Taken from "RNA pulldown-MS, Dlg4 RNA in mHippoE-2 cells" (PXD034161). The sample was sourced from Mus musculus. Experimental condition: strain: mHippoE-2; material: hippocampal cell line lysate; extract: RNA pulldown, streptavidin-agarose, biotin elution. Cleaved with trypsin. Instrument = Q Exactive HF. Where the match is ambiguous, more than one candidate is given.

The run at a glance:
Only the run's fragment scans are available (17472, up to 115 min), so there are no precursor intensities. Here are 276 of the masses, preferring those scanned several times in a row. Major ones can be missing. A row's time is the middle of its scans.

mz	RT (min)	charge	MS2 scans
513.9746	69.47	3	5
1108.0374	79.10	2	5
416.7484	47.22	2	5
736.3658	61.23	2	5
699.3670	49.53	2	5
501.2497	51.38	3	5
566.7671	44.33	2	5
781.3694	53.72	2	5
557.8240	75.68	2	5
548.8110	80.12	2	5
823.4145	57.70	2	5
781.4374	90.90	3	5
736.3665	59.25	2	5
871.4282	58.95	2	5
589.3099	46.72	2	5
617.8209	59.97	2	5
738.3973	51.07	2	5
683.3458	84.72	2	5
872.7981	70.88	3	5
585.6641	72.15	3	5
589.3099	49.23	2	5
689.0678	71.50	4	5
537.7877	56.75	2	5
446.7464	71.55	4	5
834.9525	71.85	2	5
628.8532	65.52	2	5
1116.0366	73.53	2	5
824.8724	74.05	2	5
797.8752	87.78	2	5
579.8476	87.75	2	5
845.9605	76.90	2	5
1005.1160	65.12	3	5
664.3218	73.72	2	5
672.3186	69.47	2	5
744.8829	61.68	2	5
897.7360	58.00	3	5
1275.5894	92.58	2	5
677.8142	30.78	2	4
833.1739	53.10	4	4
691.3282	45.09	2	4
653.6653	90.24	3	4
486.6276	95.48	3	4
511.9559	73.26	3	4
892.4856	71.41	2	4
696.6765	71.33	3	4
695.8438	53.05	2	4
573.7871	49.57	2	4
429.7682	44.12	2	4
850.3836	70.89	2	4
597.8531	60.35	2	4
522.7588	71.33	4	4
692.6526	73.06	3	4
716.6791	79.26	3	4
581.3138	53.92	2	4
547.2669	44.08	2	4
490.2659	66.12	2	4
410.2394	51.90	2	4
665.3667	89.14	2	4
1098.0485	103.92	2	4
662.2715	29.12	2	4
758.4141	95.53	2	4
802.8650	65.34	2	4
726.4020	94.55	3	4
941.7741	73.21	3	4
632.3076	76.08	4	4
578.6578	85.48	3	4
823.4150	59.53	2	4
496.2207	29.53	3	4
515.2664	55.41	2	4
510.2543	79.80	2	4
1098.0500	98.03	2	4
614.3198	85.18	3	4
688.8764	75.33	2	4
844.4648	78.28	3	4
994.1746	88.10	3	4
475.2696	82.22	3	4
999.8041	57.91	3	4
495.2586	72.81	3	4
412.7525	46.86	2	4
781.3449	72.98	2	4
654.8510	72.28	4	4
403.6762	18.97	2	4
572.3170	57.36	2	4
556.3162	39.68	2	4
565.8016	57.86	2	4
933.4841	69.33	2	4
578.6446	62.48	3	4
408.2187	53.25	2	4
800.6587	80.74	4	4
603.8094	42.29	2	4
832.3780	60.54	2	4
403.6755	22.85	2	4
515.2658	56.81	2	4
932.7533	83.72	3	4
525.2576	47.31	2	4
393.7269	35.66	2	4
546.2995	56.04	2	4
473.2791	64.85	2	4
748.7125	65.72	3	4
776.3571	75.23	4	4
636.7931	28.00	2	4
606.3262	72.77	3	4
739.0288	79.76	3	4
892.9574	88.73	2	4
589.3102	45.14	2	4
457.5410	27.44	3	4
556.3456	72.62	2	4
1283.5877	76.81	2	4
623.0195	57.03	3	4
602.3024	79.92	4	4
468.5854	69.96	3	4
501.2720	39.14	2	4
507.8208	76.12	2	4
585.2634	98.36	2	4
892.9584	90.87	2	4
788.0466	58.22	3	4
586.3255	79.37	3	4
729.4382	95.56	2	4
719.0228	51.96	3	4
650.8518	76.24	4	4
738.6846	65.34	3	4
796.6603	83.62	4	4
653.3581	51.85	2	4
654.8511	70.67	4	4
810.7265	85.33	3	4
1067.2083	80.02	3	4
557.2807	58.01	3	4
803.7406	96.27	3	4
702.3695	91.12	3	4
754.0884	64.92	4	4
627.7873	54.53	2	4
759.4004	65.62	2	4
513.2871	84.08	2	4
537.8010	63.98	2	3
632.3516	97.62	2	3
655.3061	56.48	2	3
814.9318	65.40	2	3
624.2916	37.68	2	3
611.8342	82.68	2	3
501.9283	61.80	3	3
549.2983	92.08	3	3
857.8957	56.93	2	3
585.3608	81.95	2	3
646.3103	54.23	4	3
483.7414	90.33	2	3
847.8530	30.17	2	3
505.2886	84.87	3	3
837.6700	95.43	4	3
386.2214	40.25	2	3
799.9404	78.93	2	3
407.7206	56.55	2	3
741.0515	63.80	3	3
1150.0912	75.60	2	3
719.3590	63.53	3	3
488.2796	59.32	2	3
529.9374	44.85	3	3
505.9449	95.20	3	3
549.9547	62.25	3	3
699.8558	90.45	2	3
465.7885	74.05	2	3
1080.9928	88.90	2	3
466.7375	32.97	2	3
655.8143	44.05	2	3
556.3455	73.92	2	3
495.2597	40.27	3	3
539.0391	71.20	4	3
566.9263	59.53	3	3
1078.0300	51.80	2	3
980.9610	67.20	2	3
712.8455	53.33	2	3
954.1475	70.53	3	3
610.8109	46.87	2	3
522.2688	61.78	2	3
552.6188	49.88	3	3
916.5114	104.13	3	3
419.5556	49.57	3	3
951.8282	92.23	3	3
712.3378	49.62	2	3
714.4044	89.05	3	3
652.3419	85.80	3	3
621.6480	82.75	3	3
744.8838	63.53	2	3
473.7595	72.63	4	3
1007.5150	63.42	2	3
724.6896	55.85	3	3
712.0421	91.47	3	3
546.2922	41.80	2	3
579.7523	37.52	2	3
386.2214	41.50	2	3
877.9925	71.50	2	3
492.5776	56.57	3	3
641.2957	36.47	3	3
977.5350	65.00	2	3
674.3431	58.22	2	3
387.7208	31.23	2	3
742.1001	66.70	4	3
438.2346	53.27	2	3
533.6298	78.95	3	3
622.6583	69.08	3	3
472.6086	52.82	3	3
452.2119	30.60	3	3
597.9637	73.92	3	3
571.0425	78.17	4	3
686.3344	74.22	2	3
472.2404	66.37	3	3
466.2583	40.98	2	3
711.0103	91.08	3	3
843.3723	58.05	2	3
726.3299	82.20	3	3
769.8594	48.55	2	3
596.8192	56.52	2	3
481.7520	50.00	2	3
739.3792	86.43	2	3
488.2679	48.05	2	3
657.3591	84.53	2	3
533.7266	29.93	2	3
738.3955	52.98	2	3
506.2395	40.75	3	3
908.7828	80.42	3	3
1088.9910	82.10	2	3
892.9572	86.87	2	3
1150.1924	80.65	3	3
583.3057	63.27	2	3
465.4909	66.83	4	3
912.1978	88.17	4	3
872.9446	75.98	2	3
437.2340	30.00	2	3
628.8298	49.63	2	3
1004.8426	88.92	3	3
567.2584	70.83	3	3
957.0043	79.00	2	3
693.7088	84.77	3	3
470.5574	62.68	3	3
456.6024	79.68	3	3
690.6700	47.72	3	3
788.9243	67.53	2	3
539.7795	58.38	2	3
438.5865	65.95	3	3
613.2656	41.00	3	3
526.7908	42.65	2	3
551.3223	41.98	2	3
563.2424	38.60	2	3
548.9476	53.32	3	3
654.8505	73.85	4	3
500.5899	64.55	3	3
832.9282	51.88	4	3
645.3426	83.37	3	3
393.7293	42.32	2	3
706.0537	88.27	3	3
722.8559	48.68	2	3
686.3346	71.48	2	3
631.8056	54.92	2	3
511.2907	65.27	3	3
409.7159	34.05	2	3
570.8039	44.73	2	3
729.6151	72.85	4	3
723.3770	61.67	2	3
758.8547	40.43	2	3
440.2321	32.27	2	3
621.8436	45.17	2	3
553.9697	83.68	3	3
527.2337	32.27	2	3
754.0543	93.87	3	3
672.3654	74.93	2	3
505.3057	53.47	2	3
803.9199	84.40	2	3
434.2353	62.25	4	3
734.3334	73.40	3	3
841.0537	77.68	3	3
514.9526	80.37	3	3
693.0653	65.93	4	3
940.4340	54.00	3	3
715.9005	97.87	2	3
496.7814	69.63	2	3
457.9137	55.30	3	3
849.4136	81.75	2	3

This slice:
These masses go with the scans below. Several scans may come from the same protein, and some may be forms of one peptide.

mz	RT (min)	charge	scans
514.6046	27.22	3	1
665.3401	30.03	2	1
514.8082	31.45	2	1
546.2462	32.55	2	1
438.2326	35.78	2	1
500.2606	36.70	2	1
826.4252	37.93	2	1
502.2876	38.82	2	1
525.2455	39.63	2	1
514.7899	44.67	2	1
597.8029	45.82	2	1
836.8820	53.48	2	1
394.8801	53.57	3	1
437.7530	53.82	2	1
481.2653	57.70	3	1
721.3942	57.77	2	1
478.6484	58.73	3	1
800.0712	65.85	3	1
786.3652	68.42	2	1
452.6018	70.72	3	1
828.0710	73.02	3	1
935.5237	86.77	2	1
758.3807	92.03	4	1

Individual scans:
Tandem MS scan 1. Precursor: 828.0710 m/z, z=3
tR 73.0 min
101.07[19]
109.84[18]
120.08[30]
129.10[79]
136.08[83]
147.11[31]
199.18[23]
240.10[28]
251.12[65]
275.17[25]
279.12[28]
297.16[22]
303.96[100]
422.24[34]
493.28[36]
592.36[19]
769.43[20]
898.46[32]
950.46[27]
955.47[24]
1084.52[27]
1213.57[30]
Sequences that fit: {"LLSTVDQESPAQEDAEYLAFQK": "high"}
Marked peaks:
| m/z | ion |
|---|---|
| 101.07 | imm. Q |
| 120.08 | imm. F |
| 129.10 | y1-H2O |
| 136.08 | imm. Y |
| 147.11 | y1 |
| 199.18 | a2 |
| 275.17 | y2 |
| 297.16 | int. PAQ |
| 422.24 | y3 |
| 493.28 | y4 |
| 769.43 | y6 |
| 898.46 | y7 |
| 955.47 | b9-H2O |
| 1084.52 | y9 |
| 1213.57 | y10 |

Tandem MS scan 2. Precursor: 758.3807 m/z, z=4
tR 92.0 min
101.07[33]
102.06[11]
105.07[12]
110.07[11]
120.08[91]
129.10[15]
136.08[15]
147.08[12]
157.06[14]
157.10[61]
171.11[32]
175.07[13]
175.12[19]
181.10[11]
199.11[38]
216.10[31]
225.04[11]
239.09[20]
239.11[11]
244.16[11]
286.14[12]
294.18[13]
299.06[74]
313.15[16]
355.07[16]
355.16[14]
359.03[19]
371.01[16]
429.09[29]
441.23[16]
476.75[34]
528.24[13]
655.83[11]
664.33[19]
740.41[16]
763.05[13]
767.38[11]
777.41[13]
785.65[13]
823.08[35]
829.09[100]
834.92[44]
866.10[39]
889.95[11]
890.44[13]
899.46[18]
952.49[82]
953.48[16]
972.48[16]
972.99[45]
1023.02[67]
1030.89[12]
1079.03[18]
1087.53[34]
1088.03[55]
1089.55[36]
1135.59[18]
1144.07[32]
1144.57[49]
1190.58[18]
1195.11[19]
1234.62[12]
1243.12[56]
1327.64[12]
Sequences that fit: {"VGSSSQPTLETFQDLLHTHPDAFYLAR": "very high"}
Marked peaks:
| m/z | ion |
|---|---|
| 101.07 | imm. Q |
| 102.06 | imm. E |
| 110.07 | imm. H |
| 120.08 | imm. F |
| 129.10 | a2 |
| 136.08 | imm. Y |
| 147.08 | int. SS-CO |
| 157.06 | int. SS-H2O |
| 157.10 | b2 |
| 171.11 | int. PT-CO |
| 175.07 | int. SS |
| 175.12 | y1 |
| 181.10 | int. PT-H2O |
| 199.11 | int. PT |
| 216.10 | int. SQ |
| 239.11 | int. HT |
| 313.15 | b4-H2O |
| 441.23 | int. PTLE |
| 476.75 | y8++ |
| 528.24 | b6-H2O |
| 664.33 | y11++ |
| 740.41 | y6 |
| 763.05 | y19+++ |
| 777.41 | y13++ |
| 829.09 | y21+++ |
| 834.92 | y14++ |
| 889.95 | y15-H2O++ |
| 890.44 | y15-NH3++ |
| 952.49 | y8 |
| 972.48 | y16++ |
| 1023.02 | y17++ |
| 1079.03 | y18-NH3++ |
| 1087.53 | b11 |
| 1089.55 | y9 |
| 1144.07 | y19++ |
| 1144.57 | y19++ isotope |
| 1190.58 | y10 |
| 1243.12 | y21++ |
| 1327.64 | y11 |

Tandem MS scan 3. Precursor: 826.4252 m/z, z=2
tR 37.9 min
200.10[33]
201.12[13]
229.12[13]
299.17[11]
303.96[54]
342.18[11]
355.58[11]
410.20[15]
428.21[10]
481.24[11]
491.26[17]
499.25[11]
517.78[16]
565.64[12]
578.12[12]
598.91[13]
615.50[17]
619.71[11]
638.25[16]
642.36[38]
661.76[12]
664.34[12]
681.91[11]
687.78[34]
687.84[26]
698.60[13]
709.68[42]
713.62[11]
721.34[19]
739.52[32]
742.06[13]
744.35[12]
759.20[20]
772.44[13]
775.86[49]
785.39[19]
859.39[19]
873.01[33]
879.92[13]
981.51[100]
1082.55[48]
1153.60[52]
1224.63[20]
Sequences that fit: {"EVAQAATPQNPVNQGK": "high"}
Marked peaks:
| m/z | ion |
|---|---|
| 201.12 | a2 |
| 229.12 | b2 |
| 299.17 | int. VAQ |
| 342.18 | int. VNQ |
| 410.20 | b4-H2O |
| 428.21 | b4 |
| 481.24 | b5-H2O |
| 491.26 | y9++ |
| 499.25 | b5 |
| 642.36 | y6 |
| 981.51 | y9 |
| 1082.55 | y10 |
| 1153.60 | y11 |
| 1224.63 | y12 |

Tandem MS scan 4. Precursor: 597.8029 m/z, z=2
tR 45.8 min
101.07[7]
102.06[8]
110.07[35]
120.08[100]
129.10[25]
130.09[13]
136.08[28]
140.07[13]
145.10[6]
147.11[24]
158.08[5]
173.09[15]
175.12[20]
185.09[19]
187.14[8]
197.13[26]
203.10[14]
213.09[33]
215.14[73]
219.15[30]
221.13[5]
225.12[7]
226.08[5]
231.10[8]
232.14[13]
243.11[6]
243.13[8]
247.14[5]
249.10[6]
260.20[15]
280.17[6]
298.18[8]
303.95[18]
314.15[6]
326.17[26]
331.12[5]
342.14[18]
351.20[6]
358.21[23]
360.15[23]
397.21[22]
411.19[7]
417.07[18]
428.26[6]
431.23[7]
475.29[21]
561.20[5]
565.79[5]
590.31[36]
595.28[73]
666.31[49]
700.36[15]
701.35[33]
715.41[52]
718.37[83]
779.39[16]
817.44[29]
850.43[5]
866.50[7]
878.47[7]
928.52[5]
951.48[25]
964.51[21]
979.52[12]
Sequences that fit: {"ETFVQDSQLK": "very high"}
Marked peaks:
| m/z | ion |
|---|---|
| 101.07 | imm. Q |
| 102.06 | a1 |
| 120.08 | imm. F |
| 129.10 | y1-H2O |
| 130.09 | y1-NH3 |
| 147.11 | y1 |
| 203.10 | a2 |
| 213.09 | b2-H2O |
| 231.10 | b2 |
| 260.20 | y2 |
| 331.12 | int. QDS |
| 360.15 | b3-H2O |
| 475.29 | y4 |
| 590.31 | y5 |
| 700.36 | y6-H2O |
| 701.35 | y6-NH3 |
| 718.37 | y6 |
| 817.44 | y7 |
| 964.51 | y8 |

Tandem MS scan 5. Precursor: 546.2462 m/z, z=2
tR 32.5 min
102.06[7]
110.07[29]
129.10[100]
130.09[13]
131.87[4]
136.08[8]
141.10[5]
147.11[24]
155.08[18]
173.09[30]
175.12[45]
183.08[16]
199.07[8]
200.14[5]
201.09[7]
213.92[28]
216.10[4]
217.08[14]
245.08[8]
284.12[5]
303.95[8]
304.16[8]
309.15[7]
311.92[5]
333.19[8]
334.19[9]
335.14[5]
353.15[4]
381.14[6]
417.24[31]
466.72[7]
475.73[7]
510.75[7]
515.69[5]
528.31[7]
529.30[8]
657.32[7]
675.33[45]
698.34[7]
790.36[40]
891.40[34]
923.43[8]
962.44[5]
Sequences that fit: {"EATDEELER": "very high"}
Marked peaks:
| m/z | ion |
|---|---|
| 102.06 | a1 |
| 173.09 | a2 |
| 175.12 | y1 |
| 183.08 | b2-H2O |
| 199.07 | int. TD-H2O |
| 201.09 | b2 |
| 217.08 | int. TD |
| 245.08 | int. DE |
| 284.12 | b3-H2O |
| 304.16 | y2 |
| 417.24 | y3 |
| 657.32 | y5-H2O |
| 675.33 | y5 |
| 790.36 | y6 |
| 891.40 | y7 |
| 962.44 | y8 |

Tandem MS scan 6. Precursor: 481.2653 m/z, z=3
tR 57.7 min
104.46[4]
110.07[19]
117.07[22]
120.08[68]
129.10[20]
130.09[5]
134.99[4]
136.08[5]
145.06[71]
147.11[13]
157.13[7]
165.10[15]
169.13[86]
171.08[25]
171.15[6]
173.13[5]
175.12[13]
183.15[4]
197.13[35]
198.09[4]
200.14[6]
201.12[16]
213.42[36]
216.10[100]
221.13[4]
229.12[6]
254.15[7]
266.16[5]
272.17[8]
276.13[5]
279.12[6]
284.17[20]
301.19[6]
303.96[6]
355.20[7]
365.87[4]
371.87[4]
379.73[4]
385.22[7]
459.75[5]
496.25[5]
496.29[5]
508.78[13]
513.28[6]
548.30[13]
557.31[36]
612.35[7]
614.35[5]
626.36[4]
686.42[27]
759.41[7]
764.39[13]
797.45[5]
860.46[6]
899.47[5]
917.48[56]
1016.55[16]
Sequences that fit: {"SGALPVGTFVQTHK": "very high"}
Marked peaks:
| m/z | ion |
|---|---|
| 110.07 | imm. H |
| 117.07 | a2 |
| 120.08 | imm. F |
| 129.10 | y1-H2O |
| 130.09 | y1-NH3 |
| 145.06 | b2 |
| 147.11 | y1 |
| 169.13 | int. PV-CO |
| 197.13 | int. PV |
| 198.09 | b3-H2O |
| 216.10 | b3 |
| 254.15 | int. PVG |
| 266.16 | y2-H2O |
| 284.17 | y2 |
| 355.20 | int. PVGT |
| 385.22 | y3 |
| 496.25 | y4-NH3 |
| 508.78 | y9++ |
| 513.28 | y4 |
| 548.30 | y10-H2O++ |
| 557.31 | y10++ |
| 612.35 | y5 |
| 759.41 | y6 |
| 860.46 | y7 |
| 899.47 | y8-H2O |
| 917.48 | y8 |
| 1016.55 | y9 |

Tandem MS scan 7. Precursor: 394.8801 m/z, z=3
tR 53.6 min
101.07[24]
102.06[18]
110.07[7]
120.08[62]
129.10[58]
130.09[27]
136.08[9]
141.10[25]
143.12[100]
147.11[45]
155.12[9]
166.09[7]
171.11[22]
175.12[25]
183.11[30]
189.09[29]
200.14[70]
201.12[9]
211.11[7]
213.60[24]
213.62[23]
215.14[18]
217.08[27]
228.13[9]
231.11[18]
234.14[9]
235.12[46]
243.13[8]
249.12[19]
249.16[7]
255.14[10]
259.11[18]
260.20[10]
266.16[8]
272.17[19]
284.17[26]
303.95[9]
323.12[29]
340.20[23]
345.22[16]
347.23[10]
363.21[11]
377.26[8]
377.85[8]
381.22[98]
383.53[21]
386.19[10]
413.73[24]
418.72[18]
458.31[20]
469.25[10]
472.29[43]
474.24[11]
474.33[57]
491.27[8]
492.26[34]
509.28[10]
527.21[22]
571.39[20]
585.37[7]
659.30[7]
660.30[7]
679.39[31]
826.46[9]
Sequences that fit: {"NLEFGLQPHK": "very high"}
Marked peaks:
| m/z | ion |
|---|---|
| 101.07 | imm. Q |
| 102.06 | imm. E |
| 110.07 | imm. H |
| 120.08 | imm. F |
| 129.10 | y1-H2O |
| 130.09 | y1-NH3 |
| 147.11 | y1 |
| 200.14 | a2 |
| 211.11 | b2-NH3 |
| 228.13 | b2 |
| 255.14 | y4++ |
| 266.16 | y2-H2O |
| 284.17 | y2 |
| 340.20 | y6++ |
| 363.21 | y3-H2O |
| 381.22 | y3 |
| 413.73 | y7++ |
| 469.25 | y8-H2O++ |
| 491.27 | y4-H2O |
| 492.26 | y4-NH3 |
| 509.28 | y4 |
| 679.39 | y6 |
| 826.46 | y7 |

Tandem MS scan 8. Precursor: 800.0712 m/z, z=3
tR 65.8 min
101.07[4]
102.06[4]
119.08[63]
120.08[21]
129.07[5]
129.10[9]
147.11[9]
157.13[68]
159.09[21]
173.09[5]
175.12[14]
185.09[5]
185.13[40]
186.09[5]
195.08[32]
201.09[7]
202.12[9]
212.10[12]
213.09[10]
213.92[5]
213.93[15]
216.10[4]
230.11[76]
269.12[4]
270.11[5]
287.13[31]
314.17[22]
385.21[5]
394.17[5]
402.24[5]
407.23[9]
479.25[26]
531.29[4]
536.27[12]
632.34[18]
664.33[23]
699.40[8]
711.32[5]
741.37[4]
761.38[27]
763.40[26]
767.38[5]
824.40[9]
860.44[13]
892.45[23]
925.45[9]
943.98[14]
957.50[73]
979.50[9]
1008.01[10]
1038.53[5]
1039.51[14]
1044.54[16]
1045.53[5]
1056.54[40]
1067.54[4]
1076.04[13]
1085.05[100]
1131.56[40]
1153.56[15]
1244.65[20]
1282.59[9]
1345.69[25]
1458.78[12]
Sequences that fit: {"TQGPGAFGSHLTLSSPVETEQVR": "very high"}
Marked peaks:
| m/z | ion |
|---|---|
| 101.07 | imm. Q |
| 102.06 | imm. E |
| 120.08 | imm. F |
| 129.07 | int. GA |
| 175.12 | y1 |
| 185.09 | int. SP |
| 186.09 | int. QG |
| 202.12 | a2 |
| 212.10 | b2-H2O |
| 213.09 | b2-NH3 |
| 230.11 | b2 |
| 269.12 | b3-H2O |
| 270.11 | b3-NH3 |
| 287.13 | b3 |
| 402.24 | y3 |
| 479.25 | y8++ |
| 531.29 | y4 |
| 632.34 | y5 |
| 761.38 | y6 |
| 860.44 | y7 |
| 943.98 | y17++ |
| 957.50 | y8 |
| 979.50 | y18++ |
| 1008.01 | y19++ |
| 1044.54 | y9 |
| 1056.54 | y20++ |
| 1076.04 | y21-H2O++ |
| 1085.05 | y21++ |
| 1131.56 | y10 |
| 1244.65 | y11 |
| 1345.69 | y12 |
| 1458.78 | y13 |
Probably mixed in: AIEASSTVGQTAENFEVQEM[Oxidation]LK, 3+, precursor 800.05. Ions: y1 147.11, b2 185.13, b3 314.17, b4 385.21, y3 407.23, y4 536.27, y5 664.33, y6 763.40, y8 1039.51, y9 1153.56, y10 1282.59

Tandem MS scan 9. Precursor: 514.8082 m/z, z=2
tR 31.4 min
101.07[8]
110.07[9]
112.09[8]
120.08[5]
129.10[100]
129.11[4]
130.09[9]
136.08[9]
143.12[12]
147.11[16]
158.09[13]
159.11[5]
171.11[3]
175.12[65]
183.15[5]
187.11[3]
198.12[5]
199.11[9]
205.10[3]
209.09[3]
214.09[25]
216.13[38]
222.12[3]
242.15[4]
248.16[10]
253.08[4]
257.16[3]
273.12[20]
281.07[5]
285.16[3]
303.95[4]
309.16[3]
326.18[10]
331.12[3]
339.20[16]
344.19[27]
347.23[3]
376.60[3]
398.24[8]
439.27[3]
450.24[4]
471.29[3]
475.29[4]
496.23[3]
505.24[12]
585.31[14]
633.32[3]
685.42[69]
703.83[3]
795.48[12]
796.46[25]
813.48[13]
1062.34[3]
Sequences that fit: {"SKQPLQVTK": "very high"}
Marked peaks:
| m/z | ion |
|---|---|
| 101.07 | imm. Q |
| 129.10 | y1-H2O |
| 130.09 | y1-NH3 |
| 147.11 | y1 |
| 198.12 | b2-H2O |
| 199.11 | b2-NH3 |
| 216.13 | b2 |
| 248.16 | y2 |
| 326.18 | b3-H2O |
| 339.20 | int. QPL |
| 344.19 | b3 |
| 347.23 | y3 |
| 398.24 | y7-H2O++ |
| 471.29 | y8++ |
| 475.29 | y4 |
| 685.42 | y6 |
| 795.48 | y7-H2O |
| 796.46 | y7-NH3 |
| 813.48 | y7 |

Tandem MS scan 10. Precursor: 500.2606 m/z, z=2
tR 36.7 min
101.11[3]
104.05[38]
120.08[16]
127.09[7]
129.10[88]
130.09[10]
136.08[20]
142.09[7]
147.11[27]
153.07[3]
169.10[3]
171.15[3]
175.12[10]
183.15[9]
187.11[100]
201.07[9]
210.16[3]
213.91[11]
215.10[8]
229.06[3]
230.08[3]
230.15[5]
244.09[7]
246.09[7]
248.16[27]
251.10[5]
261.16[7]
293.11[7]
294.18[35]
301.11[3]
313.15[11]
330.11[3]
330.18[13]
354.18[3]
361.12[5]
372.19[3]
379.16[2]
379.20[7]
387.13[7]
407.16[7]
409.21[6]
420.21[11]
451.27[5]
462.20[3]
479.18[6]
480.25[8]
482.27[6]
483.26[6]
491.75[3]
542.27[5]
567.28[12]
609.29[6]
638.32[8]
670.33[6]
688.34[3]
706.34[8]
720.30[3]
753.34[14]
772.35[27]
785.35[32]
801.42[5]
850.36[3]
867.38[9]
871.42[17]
Sequences that fit: {"KVYEADFK": "very high"}
Marked peaks:
| m/z | ion |
|---|---|
| 101.11 | a1 |
| 120.08 | imm. F |
| 129.10 | y1-H2O |
| 130.09 | y1-NH3 |
| 136.08 | imm. Y |
| 147.11 | y1 |
| 210.16 | b2-H2O |
| 294.18 | y2 |
| 409.21 | y3 |
| 479.18 | int. YEAD |
| 480.25 | y4 |
| 491.75 | precursor-NH3++ |
| 609.29 | y5 |
| 706.34 | b6 |
| 772.35 | y6 |
| 871.42 | y7 |

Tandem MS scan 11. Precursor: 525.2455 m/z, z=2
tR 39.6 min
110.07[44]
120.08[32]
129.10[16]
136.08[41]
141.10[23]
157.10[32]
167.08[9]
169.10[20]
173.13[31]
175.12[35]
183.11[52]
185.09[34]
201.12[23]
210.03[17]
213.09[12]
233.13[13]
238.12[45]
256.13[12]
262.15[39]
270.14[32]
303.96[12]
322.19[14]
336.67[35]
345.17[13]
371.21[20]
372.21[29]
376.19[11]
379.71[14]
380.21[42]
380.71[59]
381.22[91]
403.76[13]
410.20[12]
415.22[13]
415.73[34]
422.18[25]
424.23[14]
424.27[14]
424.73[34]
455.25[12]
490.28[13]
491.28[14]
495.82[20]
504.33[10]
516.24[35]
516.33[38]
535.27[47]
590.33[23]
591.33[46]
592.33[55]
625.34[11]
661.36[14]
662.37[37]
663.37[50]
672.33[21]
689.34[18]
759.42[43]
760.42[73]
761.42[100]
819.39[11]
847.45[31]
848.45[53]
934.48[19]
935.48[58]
Sequences that fit: {"ETFHLC[Carbamidomethyl]SR": "very high"}
Marked peaks:
| m/z | ion |
|---|---|
| 110.07 | imm. H |
| 120.08 | imm. F |
| 175.12 | y1 |
| 213.09 | b2-H2O |
| 262.15 | y2 |
| 336.67 | y5++ |
| 410.20 | y6++ |
| 422.18 | y3 |
| 516.24 | precursor-H2O++ |
| 535.27 | y4 |
| 672.33 | y5 |
| 819.39 | y6 |

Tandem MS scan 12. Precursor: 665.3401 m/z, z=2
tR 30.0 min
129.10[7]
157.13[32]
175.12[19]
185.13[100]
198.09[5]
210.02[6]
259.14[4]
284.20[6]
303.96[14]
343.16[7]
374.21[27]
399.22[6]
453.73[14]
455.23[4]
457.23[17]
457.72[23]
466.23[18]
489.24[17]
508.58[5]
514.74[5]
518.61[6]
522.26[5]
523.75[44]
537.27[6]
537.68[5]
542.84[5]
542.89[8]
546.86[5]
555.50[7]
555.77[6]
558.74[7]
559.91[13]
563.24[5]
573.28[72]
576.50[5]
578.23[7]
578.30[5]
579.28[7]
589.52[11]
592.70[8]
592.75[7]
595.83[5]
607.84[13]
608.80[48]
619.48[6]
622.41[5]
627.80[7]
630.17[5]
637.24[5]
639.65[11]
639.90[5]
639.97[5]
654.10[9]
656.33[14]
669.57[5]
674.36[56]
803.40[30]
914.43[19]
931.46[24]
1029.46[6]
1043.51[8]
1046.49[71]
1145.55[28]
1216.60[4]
Sequences that fit: {"IAVDQEGKDQAR": "very high"}
Marked peaks:
| m/z | ion |
|---|---|
| 157.13 | a2 |
| 175.12 | y1 |
| 185.13 | b2 |
| 284.20 | b3 |
| 343.16 | int. VDQ |
| 374.21 | y3 |
| 399.22 | b4 |
| 457.23 | y8-H2O++ |
| 457.72 | y8-NH3++ |
| 466.23 | y8++ |
| 489.24 | y4 |
| 514.74 | y9-H2O++ |
| 523.75 | y9++ |
| 573.28 | y10++ |
| 608.80 | y11++ |
| 674.36 | y6 |
| 803.40 | y7 |
| 914.43 | y8-NH3 |
| 931.46 | y8 |
| 1029.46 | y9-NH3 |
| 1046.49 | y9 |
| 1145.55 | y10 |
| 1216.60 | y11 |

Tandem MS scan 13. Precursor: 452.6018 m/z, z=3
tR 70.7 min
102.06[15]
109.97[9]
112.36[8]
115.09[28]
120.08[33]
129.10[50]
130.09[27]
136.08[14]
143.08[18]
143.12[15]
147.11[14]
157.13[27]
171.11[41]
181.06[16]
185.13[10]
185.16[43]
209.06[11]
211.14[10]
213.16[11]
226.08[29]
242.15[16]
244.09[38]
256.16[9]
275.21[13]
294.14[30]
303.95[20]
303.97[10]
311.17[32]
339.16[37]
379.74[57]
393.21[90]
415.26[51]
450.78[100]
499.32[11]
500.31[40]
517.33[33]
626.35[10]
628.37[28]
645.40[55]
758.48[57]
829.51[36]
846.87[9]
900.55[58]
Sequences that fit: {"ENLVAALQELKK": "very high"}
Marked peaks:
| m/z | ion |
|---|---|
| 102.06 | a1 |
| 115.09 | int. AA-CO |
| 129.10 | y1-H2O |
| 130.09 | y1-NH3 |
| 143.08 | int. AA |
| 143.12 | int. VA-CO |
| 147.11 | y1 |
| 157.13 | int. AL-CO |
| 171.11 | int. VA |
| 185.13 | int. AL |
| 185.16 | int. LV-CO |
| 213.16 | int. LV |
| 226.08 | b2-H2O |
| 242.15 | int. LQ |
| 244.09 | b2 |
| 256.16 | int. AAL |
| 275.21 | y2 |
| 339.16 | b3-H2O |
| 379.74 | y6++ |
| 415.26 | y7++ |
| 450.78 | y8++ |
| 499.32 | y4-H2O |
| 500.31 | y9++ |
| 517.33 | y4 |
| 628.37 | y5-NH3 |
| 645.40 | y5 |
| 758.48 | y6 |
| 829.51 | y7 |
| 900.55 | y8 |

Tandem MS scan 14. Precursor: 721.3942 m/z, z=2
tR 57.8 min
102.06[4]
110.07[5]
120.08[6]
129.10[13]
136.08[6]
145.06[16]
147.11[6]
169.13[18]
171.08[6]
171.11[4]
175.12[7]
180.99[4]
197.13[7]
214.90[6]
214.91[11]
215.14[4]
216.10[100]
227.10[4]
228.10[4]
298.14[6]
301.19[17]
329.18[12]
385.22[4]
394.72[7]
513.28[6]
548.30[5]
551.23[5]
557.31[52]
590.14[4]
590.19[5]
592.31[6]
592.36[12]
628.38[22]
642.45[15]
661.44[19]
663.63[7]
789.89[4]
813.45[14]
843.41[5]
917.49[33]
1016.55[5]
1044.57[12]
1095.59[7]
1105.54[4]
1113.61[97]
Same neutral mass as scan 6, in a different charge state and at about the same time. Recurring here: scan 6's b2, b3, y1, y3, y4, y8, y9 and y10++.
Sequences that fit: {"SGALPVGTFVQTHK": "very high"}
Marked peaks:
| m/z | ion |
|---|---|
| 110.07 | imm. H |
| 120.08 | imm. F |
| 129.10 | y1-H2O |
| 145.06 | b2 |
| 147.11 | y1 |
| 169.13 | int. PV-CO |
| 197.13 | int. PV |
| 216.10 | b3 |
| 301.19 | a4 |
| 329.18 | b4 |
| 385.22 | y3 |
| 513.28 | y4 |
| 548.30 | y10-H2O++ |
| 557.31 | y10++ |
| 917.49 | y8 |
| 1016.55 | y9 |
| 1095.59 | y10-H2O |
| 1113.61 | y10 |

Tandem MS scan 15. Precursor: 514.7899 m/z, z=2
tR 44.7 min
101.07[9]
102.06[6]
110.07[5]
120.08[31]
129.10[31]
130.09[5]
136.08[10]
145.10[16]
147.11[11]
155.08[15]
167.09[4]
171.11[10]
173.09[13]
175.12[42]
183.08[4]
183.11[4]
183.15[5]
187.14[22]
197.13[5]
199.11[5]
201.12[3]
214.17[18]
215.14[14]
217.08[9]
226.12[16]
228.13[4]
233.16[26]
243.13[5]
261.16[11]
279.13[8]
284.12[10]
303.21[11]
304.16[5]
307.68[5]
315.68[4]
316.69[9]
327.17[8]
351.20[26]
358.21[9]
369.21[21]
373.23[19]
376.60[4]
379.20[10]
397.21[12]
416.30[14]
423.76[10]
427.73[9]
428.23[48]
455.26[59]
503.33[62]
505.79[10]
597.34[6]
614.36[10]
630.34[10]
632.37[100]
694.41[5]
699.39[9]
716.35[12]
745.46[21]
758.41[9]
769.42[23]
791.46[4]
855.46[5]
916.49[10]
Sequences that fit: {"[Gln->pyro-Glu]-QATIESLKR": "very high"}
Marked peaks:
| m/z | ion |
|---|---|
| 101.07 | imm. Q |
| 102.06 | imm. E |
| 155.08 | a2 |
| 175.12 | y1 |
| 183.08 | b2 |
| 284.12 | b3 |
| 303.21 | y2 |
| 307.68 | y5-H2O++ |
| 316.69 | y5++ |
| 369.21 | a4 |
| 373.23 | y6++ |
| 379.20 | b4-H2O |
| 397.21 | b4 |
| 416.30 | y3 |
| 423.76 | y7++ |
| 427.73 | b8++ |
| 503.33 | y4 |
| 505.79 | precursor-H2O++ |
| 614.36 | y5-H2O |
| 632.37 | y5 |
| 745.46 | y6 |

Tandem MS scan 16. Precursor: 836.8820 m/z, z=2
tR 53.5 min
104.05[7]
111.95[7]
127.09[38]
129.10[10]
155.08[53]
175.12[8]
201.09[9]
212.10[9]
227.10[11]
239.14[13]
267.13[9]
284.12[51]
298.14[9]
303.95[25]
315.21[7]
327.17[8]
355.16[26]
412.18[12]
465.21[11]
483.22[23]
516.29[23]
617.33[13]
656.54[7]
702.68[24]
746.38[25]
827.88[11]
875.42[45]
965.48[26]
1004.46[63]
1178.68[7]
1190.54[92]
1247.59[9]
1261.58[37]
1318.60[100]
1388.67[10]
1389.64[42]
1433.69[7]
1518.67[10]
Sequences that fit: {"GPEAGAWEEETGGLNR": "very high"}
Marked peaks:
| m/z | ion |
|---|---|
| 127.09 | a2 |
| 155.08 | b2 |
| 175.12 | y1 |
| 201.09 | int. EA |
| 227.10 | int. PE |
| 284.12 | b3 |
| 298.14 | int. PEA |
| 327.17 | a4 |
| 355.16 | b4 |
| 412.18 | b5 |
| 465.21 | b6-H2O |
| 483.22 | b6 |
| 516.29 | y5 |
| 617.33 | y6 |
| 746.38 | y7 |
| 827.88 | precursor-H2O++ |
| 875.42 | y8 |
| 1004.46 | y9 |
| 1190.54 | y10 |
| 1261.58 | y11 |
| 1318.60 | y12 |
| 1389.64 | y13 |
| 1518.67 | y14 |

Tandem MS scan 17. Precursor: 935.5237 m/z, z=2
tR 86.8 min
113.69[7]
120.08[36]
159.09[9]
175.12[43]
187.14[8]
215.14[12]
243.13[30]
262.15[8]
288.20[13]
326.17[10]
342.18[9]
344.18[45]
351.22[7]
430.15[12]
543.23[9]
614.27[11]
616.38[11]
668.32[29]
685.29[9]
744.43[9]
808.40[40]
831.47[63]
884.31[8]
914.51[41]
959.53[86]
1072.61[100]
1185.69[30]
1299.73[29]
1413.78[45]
Sequences that fit: {"LETLNNLLQSQSQLLR": "very high"}
Marked peaks:
| m/z | ion |
|---|---|
| 175.12 | y1 |
| 215.14 | a2 |
| 243.13 | b2 |
| 288.20 | y2 |
| 326.17 | b3-H2O |
| 342.18 | int. LNN |
| 344.18 | b3 |
| 616.38 | y5 |
| 668.32 | b6-NH3 |
| 744.43 | y6 |
| 831.47 | y7 |
| 959.53 | y8 |
| 1072.61 | y9 |
| 1185.69 | y10 |
| 1299.73 | y11 |
| 1413.78 | y12 |

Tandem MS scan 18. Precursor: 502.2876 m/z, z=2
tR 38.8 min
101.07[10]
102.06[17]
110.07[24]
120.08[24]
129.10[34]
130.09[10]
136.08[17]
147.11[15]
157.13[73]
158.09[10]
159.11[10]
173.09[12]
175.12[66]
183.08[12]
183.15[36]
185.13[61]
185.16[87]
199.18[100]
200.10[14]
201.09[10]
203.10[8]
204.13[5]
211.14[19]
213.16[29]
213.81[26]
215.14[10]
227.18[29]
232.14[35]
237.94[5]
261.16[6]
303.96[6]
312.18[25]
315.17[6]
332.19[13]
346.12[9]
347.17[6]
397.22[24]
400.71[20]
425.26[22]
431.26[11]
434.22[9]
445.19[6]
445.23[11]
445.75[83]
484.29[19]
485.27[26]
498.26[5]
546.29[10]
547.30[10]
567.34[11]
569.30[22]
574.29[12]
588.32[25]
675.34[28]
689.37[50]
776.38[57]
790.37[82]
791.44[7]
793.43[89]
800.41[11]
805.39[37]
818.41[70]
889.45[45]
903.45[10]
Sequences that fit: {"LPPEALAHR": "high"}
Marked peaks:
| m/z | ion |
|---|---|
| 102.06 | imm. E |
| 110.07 | imm. H |
| 158.09 | y1-NH3 |
| 175.12 | y1 |
| 183.15 | a2 |
| 211.14 | b2 |
| 312.18 | y2 |
| 397.22 | y7++ |
| 445.75 | y8++ |
| 567.34 | y5 |
| 793.43 | y7 |
Probably mixed in: LAETYLHR, 2+, precursor 501.77. Ions: b2 185.13, y3 425.26, y4 588.32, y5 689.37, y6 818.41, y7 889.45

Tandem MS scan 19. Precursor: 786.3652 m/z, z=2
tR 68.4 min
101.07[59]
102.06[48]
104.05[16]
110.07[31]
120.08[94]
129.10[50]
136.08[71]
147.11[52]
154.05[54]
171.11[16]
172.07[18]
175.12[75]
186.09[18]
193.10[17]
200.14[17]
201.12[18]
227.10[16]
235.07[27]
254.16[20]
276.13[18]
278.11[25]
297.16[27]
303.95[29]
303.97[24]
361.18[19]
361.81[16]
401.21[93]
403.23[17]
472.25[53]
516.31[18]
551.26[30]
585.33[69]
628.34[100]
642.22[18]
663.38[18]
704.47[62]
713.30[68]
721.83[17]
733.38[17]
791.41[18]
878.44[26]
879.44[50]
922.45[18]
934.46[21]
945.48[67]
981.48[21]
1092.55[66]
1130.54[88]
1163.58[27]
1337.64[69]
Sequences that fit: {"SM[Oxidation]SSAFC[Carbamidomethyl]SLLAPER": "very high"}
Marked peaks:
| m/z | ion |
|---|---|
| 102.06 | imm. E |
| 104.05 | imm. M |
| 120.08 | imm. F |
| 175.12 | y1 |
| 235.07 | b2 |
| 401.21 | y3 |
| 472.25 | y4 |
| 585.33 | y5 |
| 945.48 | y8 |
| 1092.55 | y9 |
| 1163.58 | y10 |
| 1337.64 | y12 |

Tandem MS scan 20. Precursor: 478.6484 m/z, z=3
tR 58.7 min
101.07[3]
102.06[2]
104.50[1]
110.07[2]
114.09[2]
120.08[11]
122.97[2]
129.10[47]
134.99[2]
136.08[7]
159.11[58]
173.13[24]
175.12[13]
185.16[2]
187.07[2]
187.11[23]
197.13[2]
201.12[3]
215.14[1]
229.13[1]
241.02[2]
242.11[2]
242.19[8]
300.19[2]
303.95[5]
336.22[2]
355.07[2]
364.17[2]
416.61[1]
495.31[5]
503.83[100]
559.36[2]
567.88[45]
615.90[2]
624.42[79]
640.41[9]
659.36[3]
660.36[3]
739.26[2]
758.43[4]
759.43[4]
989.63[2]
Sequences that fit: {"SVLKPLRPILAAR": "high"}
Marked peaks:
| m/z | ion |
|---|---|
| 159.11 | a2 |
| 175.12 | y1 |
| 187.11 | b2 |
| 229.13 | y2-NH3 |
| 242.19 | int. LK |
| 300.19 | b3 |
| 416.61 | y11+++ |
| 495.31 | y9-NH3++ |
| 503.83 | y9++ |
| 559.36 | y10-NH3++ |
| 567.88 | y10++ |
| 615.90 | y11-NH3++ |
| 624.42 | y11++ |
| 640.41 | y6 |
| 989.63 | y9-NH3 |

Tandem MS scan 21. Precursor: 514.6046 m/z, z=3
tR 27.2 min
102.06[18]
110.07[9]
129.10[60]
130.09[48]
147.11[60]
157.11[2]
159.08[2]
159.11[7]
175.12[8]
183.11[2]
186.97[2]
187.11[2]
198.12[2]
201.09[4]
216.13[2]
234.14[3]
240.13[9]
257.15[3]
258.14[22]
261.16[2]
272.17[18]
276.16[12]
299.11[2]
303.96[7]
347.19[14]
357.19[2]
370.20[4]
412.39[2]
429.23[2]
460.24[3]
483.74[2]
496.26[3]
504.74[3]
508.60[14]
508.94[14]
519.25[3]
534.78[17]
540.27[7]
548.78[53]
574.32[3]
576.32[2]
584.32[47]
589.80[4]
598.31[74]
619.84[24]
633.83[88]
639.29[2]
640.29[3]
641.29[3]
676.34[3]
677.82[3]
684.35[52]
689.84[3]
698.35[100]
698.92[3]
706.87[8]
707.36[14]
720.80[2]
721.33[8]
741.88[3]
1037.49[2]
Sequences that fit: {"RAERPETQGAVAEK": "very high"}
Marked peaks:
| m/z | ion |
|---|---|
| 102.06 | imm. E |
| 129.10 | y1-H2O |
| 130.09 | y1-NH3 |
| 147.11 | y1 |
| 201.09 | int. AE |
| 257.15 | b4++ |
| 258.14 | y2-H2O |
| 276.16 | y2 |
| 347.19 | y3 |
| 357.19 | b3 |
| 370.20 | b6++ |
| 429.23 | y4-NH3 |
| 496.26 | b4-NH3 |
| 504.74 | b9-NH3++ |
| 508.60 | precursor-H2O+++ |
| 508.94 | precursor-H2O+++ isotope |
| 540.27 | b10-NH3++ |
| 548.78 | b10++ |
| 574.32 | y6 |
| 584.32 | y11-H2O++ |
| 589.80 | b11-NH3++ |
| 598.31 | b11++ |
| 633.83 | b12++ |
| 689.84 | b13-NH3++ |
| 698.35 | b13++ |

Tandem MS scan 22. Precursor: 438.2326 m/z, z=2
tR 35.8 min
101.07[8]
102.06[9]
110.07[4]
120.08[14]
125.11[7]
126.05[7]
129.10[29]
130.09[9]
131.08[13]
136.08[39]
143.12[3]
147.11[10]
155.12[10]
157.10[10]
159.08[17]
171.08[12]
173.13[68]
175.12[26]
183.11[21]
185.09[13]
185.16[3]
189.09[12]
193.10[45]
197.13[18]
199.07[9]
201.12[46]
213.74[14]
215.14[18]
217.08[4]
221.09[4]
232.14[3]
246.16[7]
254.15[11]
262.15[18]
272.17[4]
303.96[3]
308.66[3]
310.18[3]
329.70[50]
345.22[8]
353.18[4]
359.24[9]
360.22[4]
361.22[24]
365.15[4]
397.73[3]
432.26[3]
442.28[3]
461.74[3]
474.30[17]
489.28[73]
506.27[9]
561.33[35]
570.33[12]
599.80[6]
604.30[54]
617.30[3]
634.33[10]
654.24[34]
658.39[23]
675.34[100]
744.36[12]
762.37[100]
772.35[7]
Sequences that fit: {"LSADGSLGR": "very high"}
Marked peaks:
| m/z | ion |
|---|---|
| 131.08 | int. SA-CO |
| 159.08 | int. SA |
| 173.13 | a2 |
| 175.12 | y1 |
| 183.11 | b2-H2O |
| 201.12 | b2 |
| 232.14 | y2 |
| 254.15 | b3-H2O |
| 345.22 | y3 |
| 432.26 | y4 |
| 489.28 | y5 |
| 604.30 | y6 |
| 675.34 | y7 |
| 744.36 | y8-H2O |
| 762.37 | y8 |

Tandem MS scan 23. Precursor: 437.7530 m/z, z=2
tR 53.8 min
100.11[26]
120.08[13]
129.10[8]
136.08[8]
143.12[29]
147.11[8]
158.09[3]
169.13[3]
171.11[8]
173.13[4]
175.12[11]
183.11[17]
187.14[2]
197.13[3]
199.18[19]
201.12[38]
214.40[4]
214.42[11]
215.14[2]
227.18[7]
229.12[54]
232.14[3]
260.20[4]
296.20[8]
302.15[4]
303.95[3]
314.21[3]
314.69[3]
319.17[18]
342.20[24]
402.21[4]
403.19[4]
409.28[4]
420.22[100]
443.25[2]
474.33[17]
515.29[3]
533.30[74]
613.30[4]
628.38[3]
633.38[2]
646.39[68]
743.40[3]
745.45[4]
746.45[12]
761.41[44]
Sequences that fit: {"LDLLTSGR": "very high"}
Marked peaks:
| m/z | ion |
|---|---|
| 158.09 | y1-NH3 |
| 175.12 | y1 |
| 187.14 | int. LT-CO |
| 197.13 | int. LT-H2O |
| 199.18 | int. LL-CO |
| 201.12 | a2 |
| 215.14 | int. LT |
| 227.18 | int. LL |
| 229.12 | b2 |
| 232.14 | y2 |
| 302.15 | y3-NH3 |
| 314.21 | a3 |
| 314.69 | y6-H2O++ |
| 319.17 | y3 |
| 342.20 | b3 |
| 402.21 | y4-H2O |
| 403.19 | y4-NH3 |
| 420.22 | y4 |
| 443.25 | int. DLLT |
| 515.29 | y5-H2O |
| 533.30 | y5 |
| 628.38 | y6-H2O |
| 646.39 | y6 |
| 743.40 | y7-H2O |
| 761.41 | y7 |

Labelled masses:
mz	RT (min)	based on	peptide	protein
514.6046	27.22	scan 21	RAERPETQGAVAEK	Rin1
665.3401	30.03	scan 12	IAVDQEGKDQAR	Rin1
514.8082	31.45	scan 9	SKQPLQVTK	Mcrs1
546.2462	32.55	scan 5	EATDEELER	Cul4a
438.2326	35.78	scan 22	LSADGSLGR	Rin1
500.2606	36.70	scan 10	KVYEADFK	Tfam
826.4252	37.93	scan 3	EVAQAATPQNPVNQGK	Gtse1
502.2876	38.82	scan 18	LPPEALAHR	Rin1
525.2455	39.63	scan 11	ETFHLC[Carbamidomethyl]SR	Tceanc2
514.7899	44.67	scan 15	[Gln->pyro-Glu]-QATIESLKR	Tceanc2
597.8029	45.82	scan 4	ETFVQDSQLK	Gtse1
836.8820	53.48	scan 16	GPEAGAWEEETGGLNR	Rin1
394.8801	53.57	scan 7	NLEFGLQPHK	Tdg
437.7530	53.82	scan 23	LDLLTSGR	Enkd1 (or a close relative)
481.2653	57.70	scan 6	SGALPVGTFVQTHK	Tceanc2
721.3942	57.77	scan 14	SGALPVGTFVQTHK	Tceanc2
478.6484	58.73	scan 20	SVLKPLRPILAAR	Rin1
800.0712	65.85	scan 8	TQGPGAFGSHLTLSSPVETEQVR	Rin1
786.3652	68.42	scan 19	SM[Oxidation]SSAFC[Carbamidomethyl]SLLAPER	Rin1
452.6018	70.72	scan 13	ENLVAALQELKK	Tceanc2
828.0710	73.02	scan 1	LLSTVDQESPAQEDAEYLAFQK	Zgpat
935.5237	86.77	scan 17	LETLNNLLQSQSQLLR	Enkd1
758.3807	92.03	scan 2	VGSSSQPTLETFQDLLHTHPDAFYLAR	Mcrs1

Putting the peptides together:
- Scans 2 and 9: 2 peptides of Microspherule protein 1 (Mcrs1, Q99L90). These scans cover residues 122-130 and 220-246 of its 462 residues.
- Scans 3 and 4: 2 peptides of G2 and S phase-expressed protein 1 (Gtse1, Q8R080). These scans cover residues 101-126 of its 741 residues.
- Scans 6, 11, 13, 14 and 15: 4 peptides of Transcription elongation factor A N-terminal and central domain-containing protein 2 (Tceanc2, Q8R2M0). These scans cover residues 26-34, 56-67, 157-164 and 193-206 of its 207 residues.
- Scans 8, 12, 16, 18, 19, 20, 21 and 22: 8 peptides of Ras and Rab interactor 1 (Rin1, Q921Q7). These scans cover residues 338-351, 428-440, 445-453, 463-485, 673-681, 692-705, 712-727 and 733-744 of its 763 residues.
- Scans 17 and 23: 2 peptides of Enkurin domain-containing protein 1 (Enkd1, Q7TSV9). These scans cover residues 40-47 and 285-300 of its 346 residues. 1 of the peptides could also come from a close relative.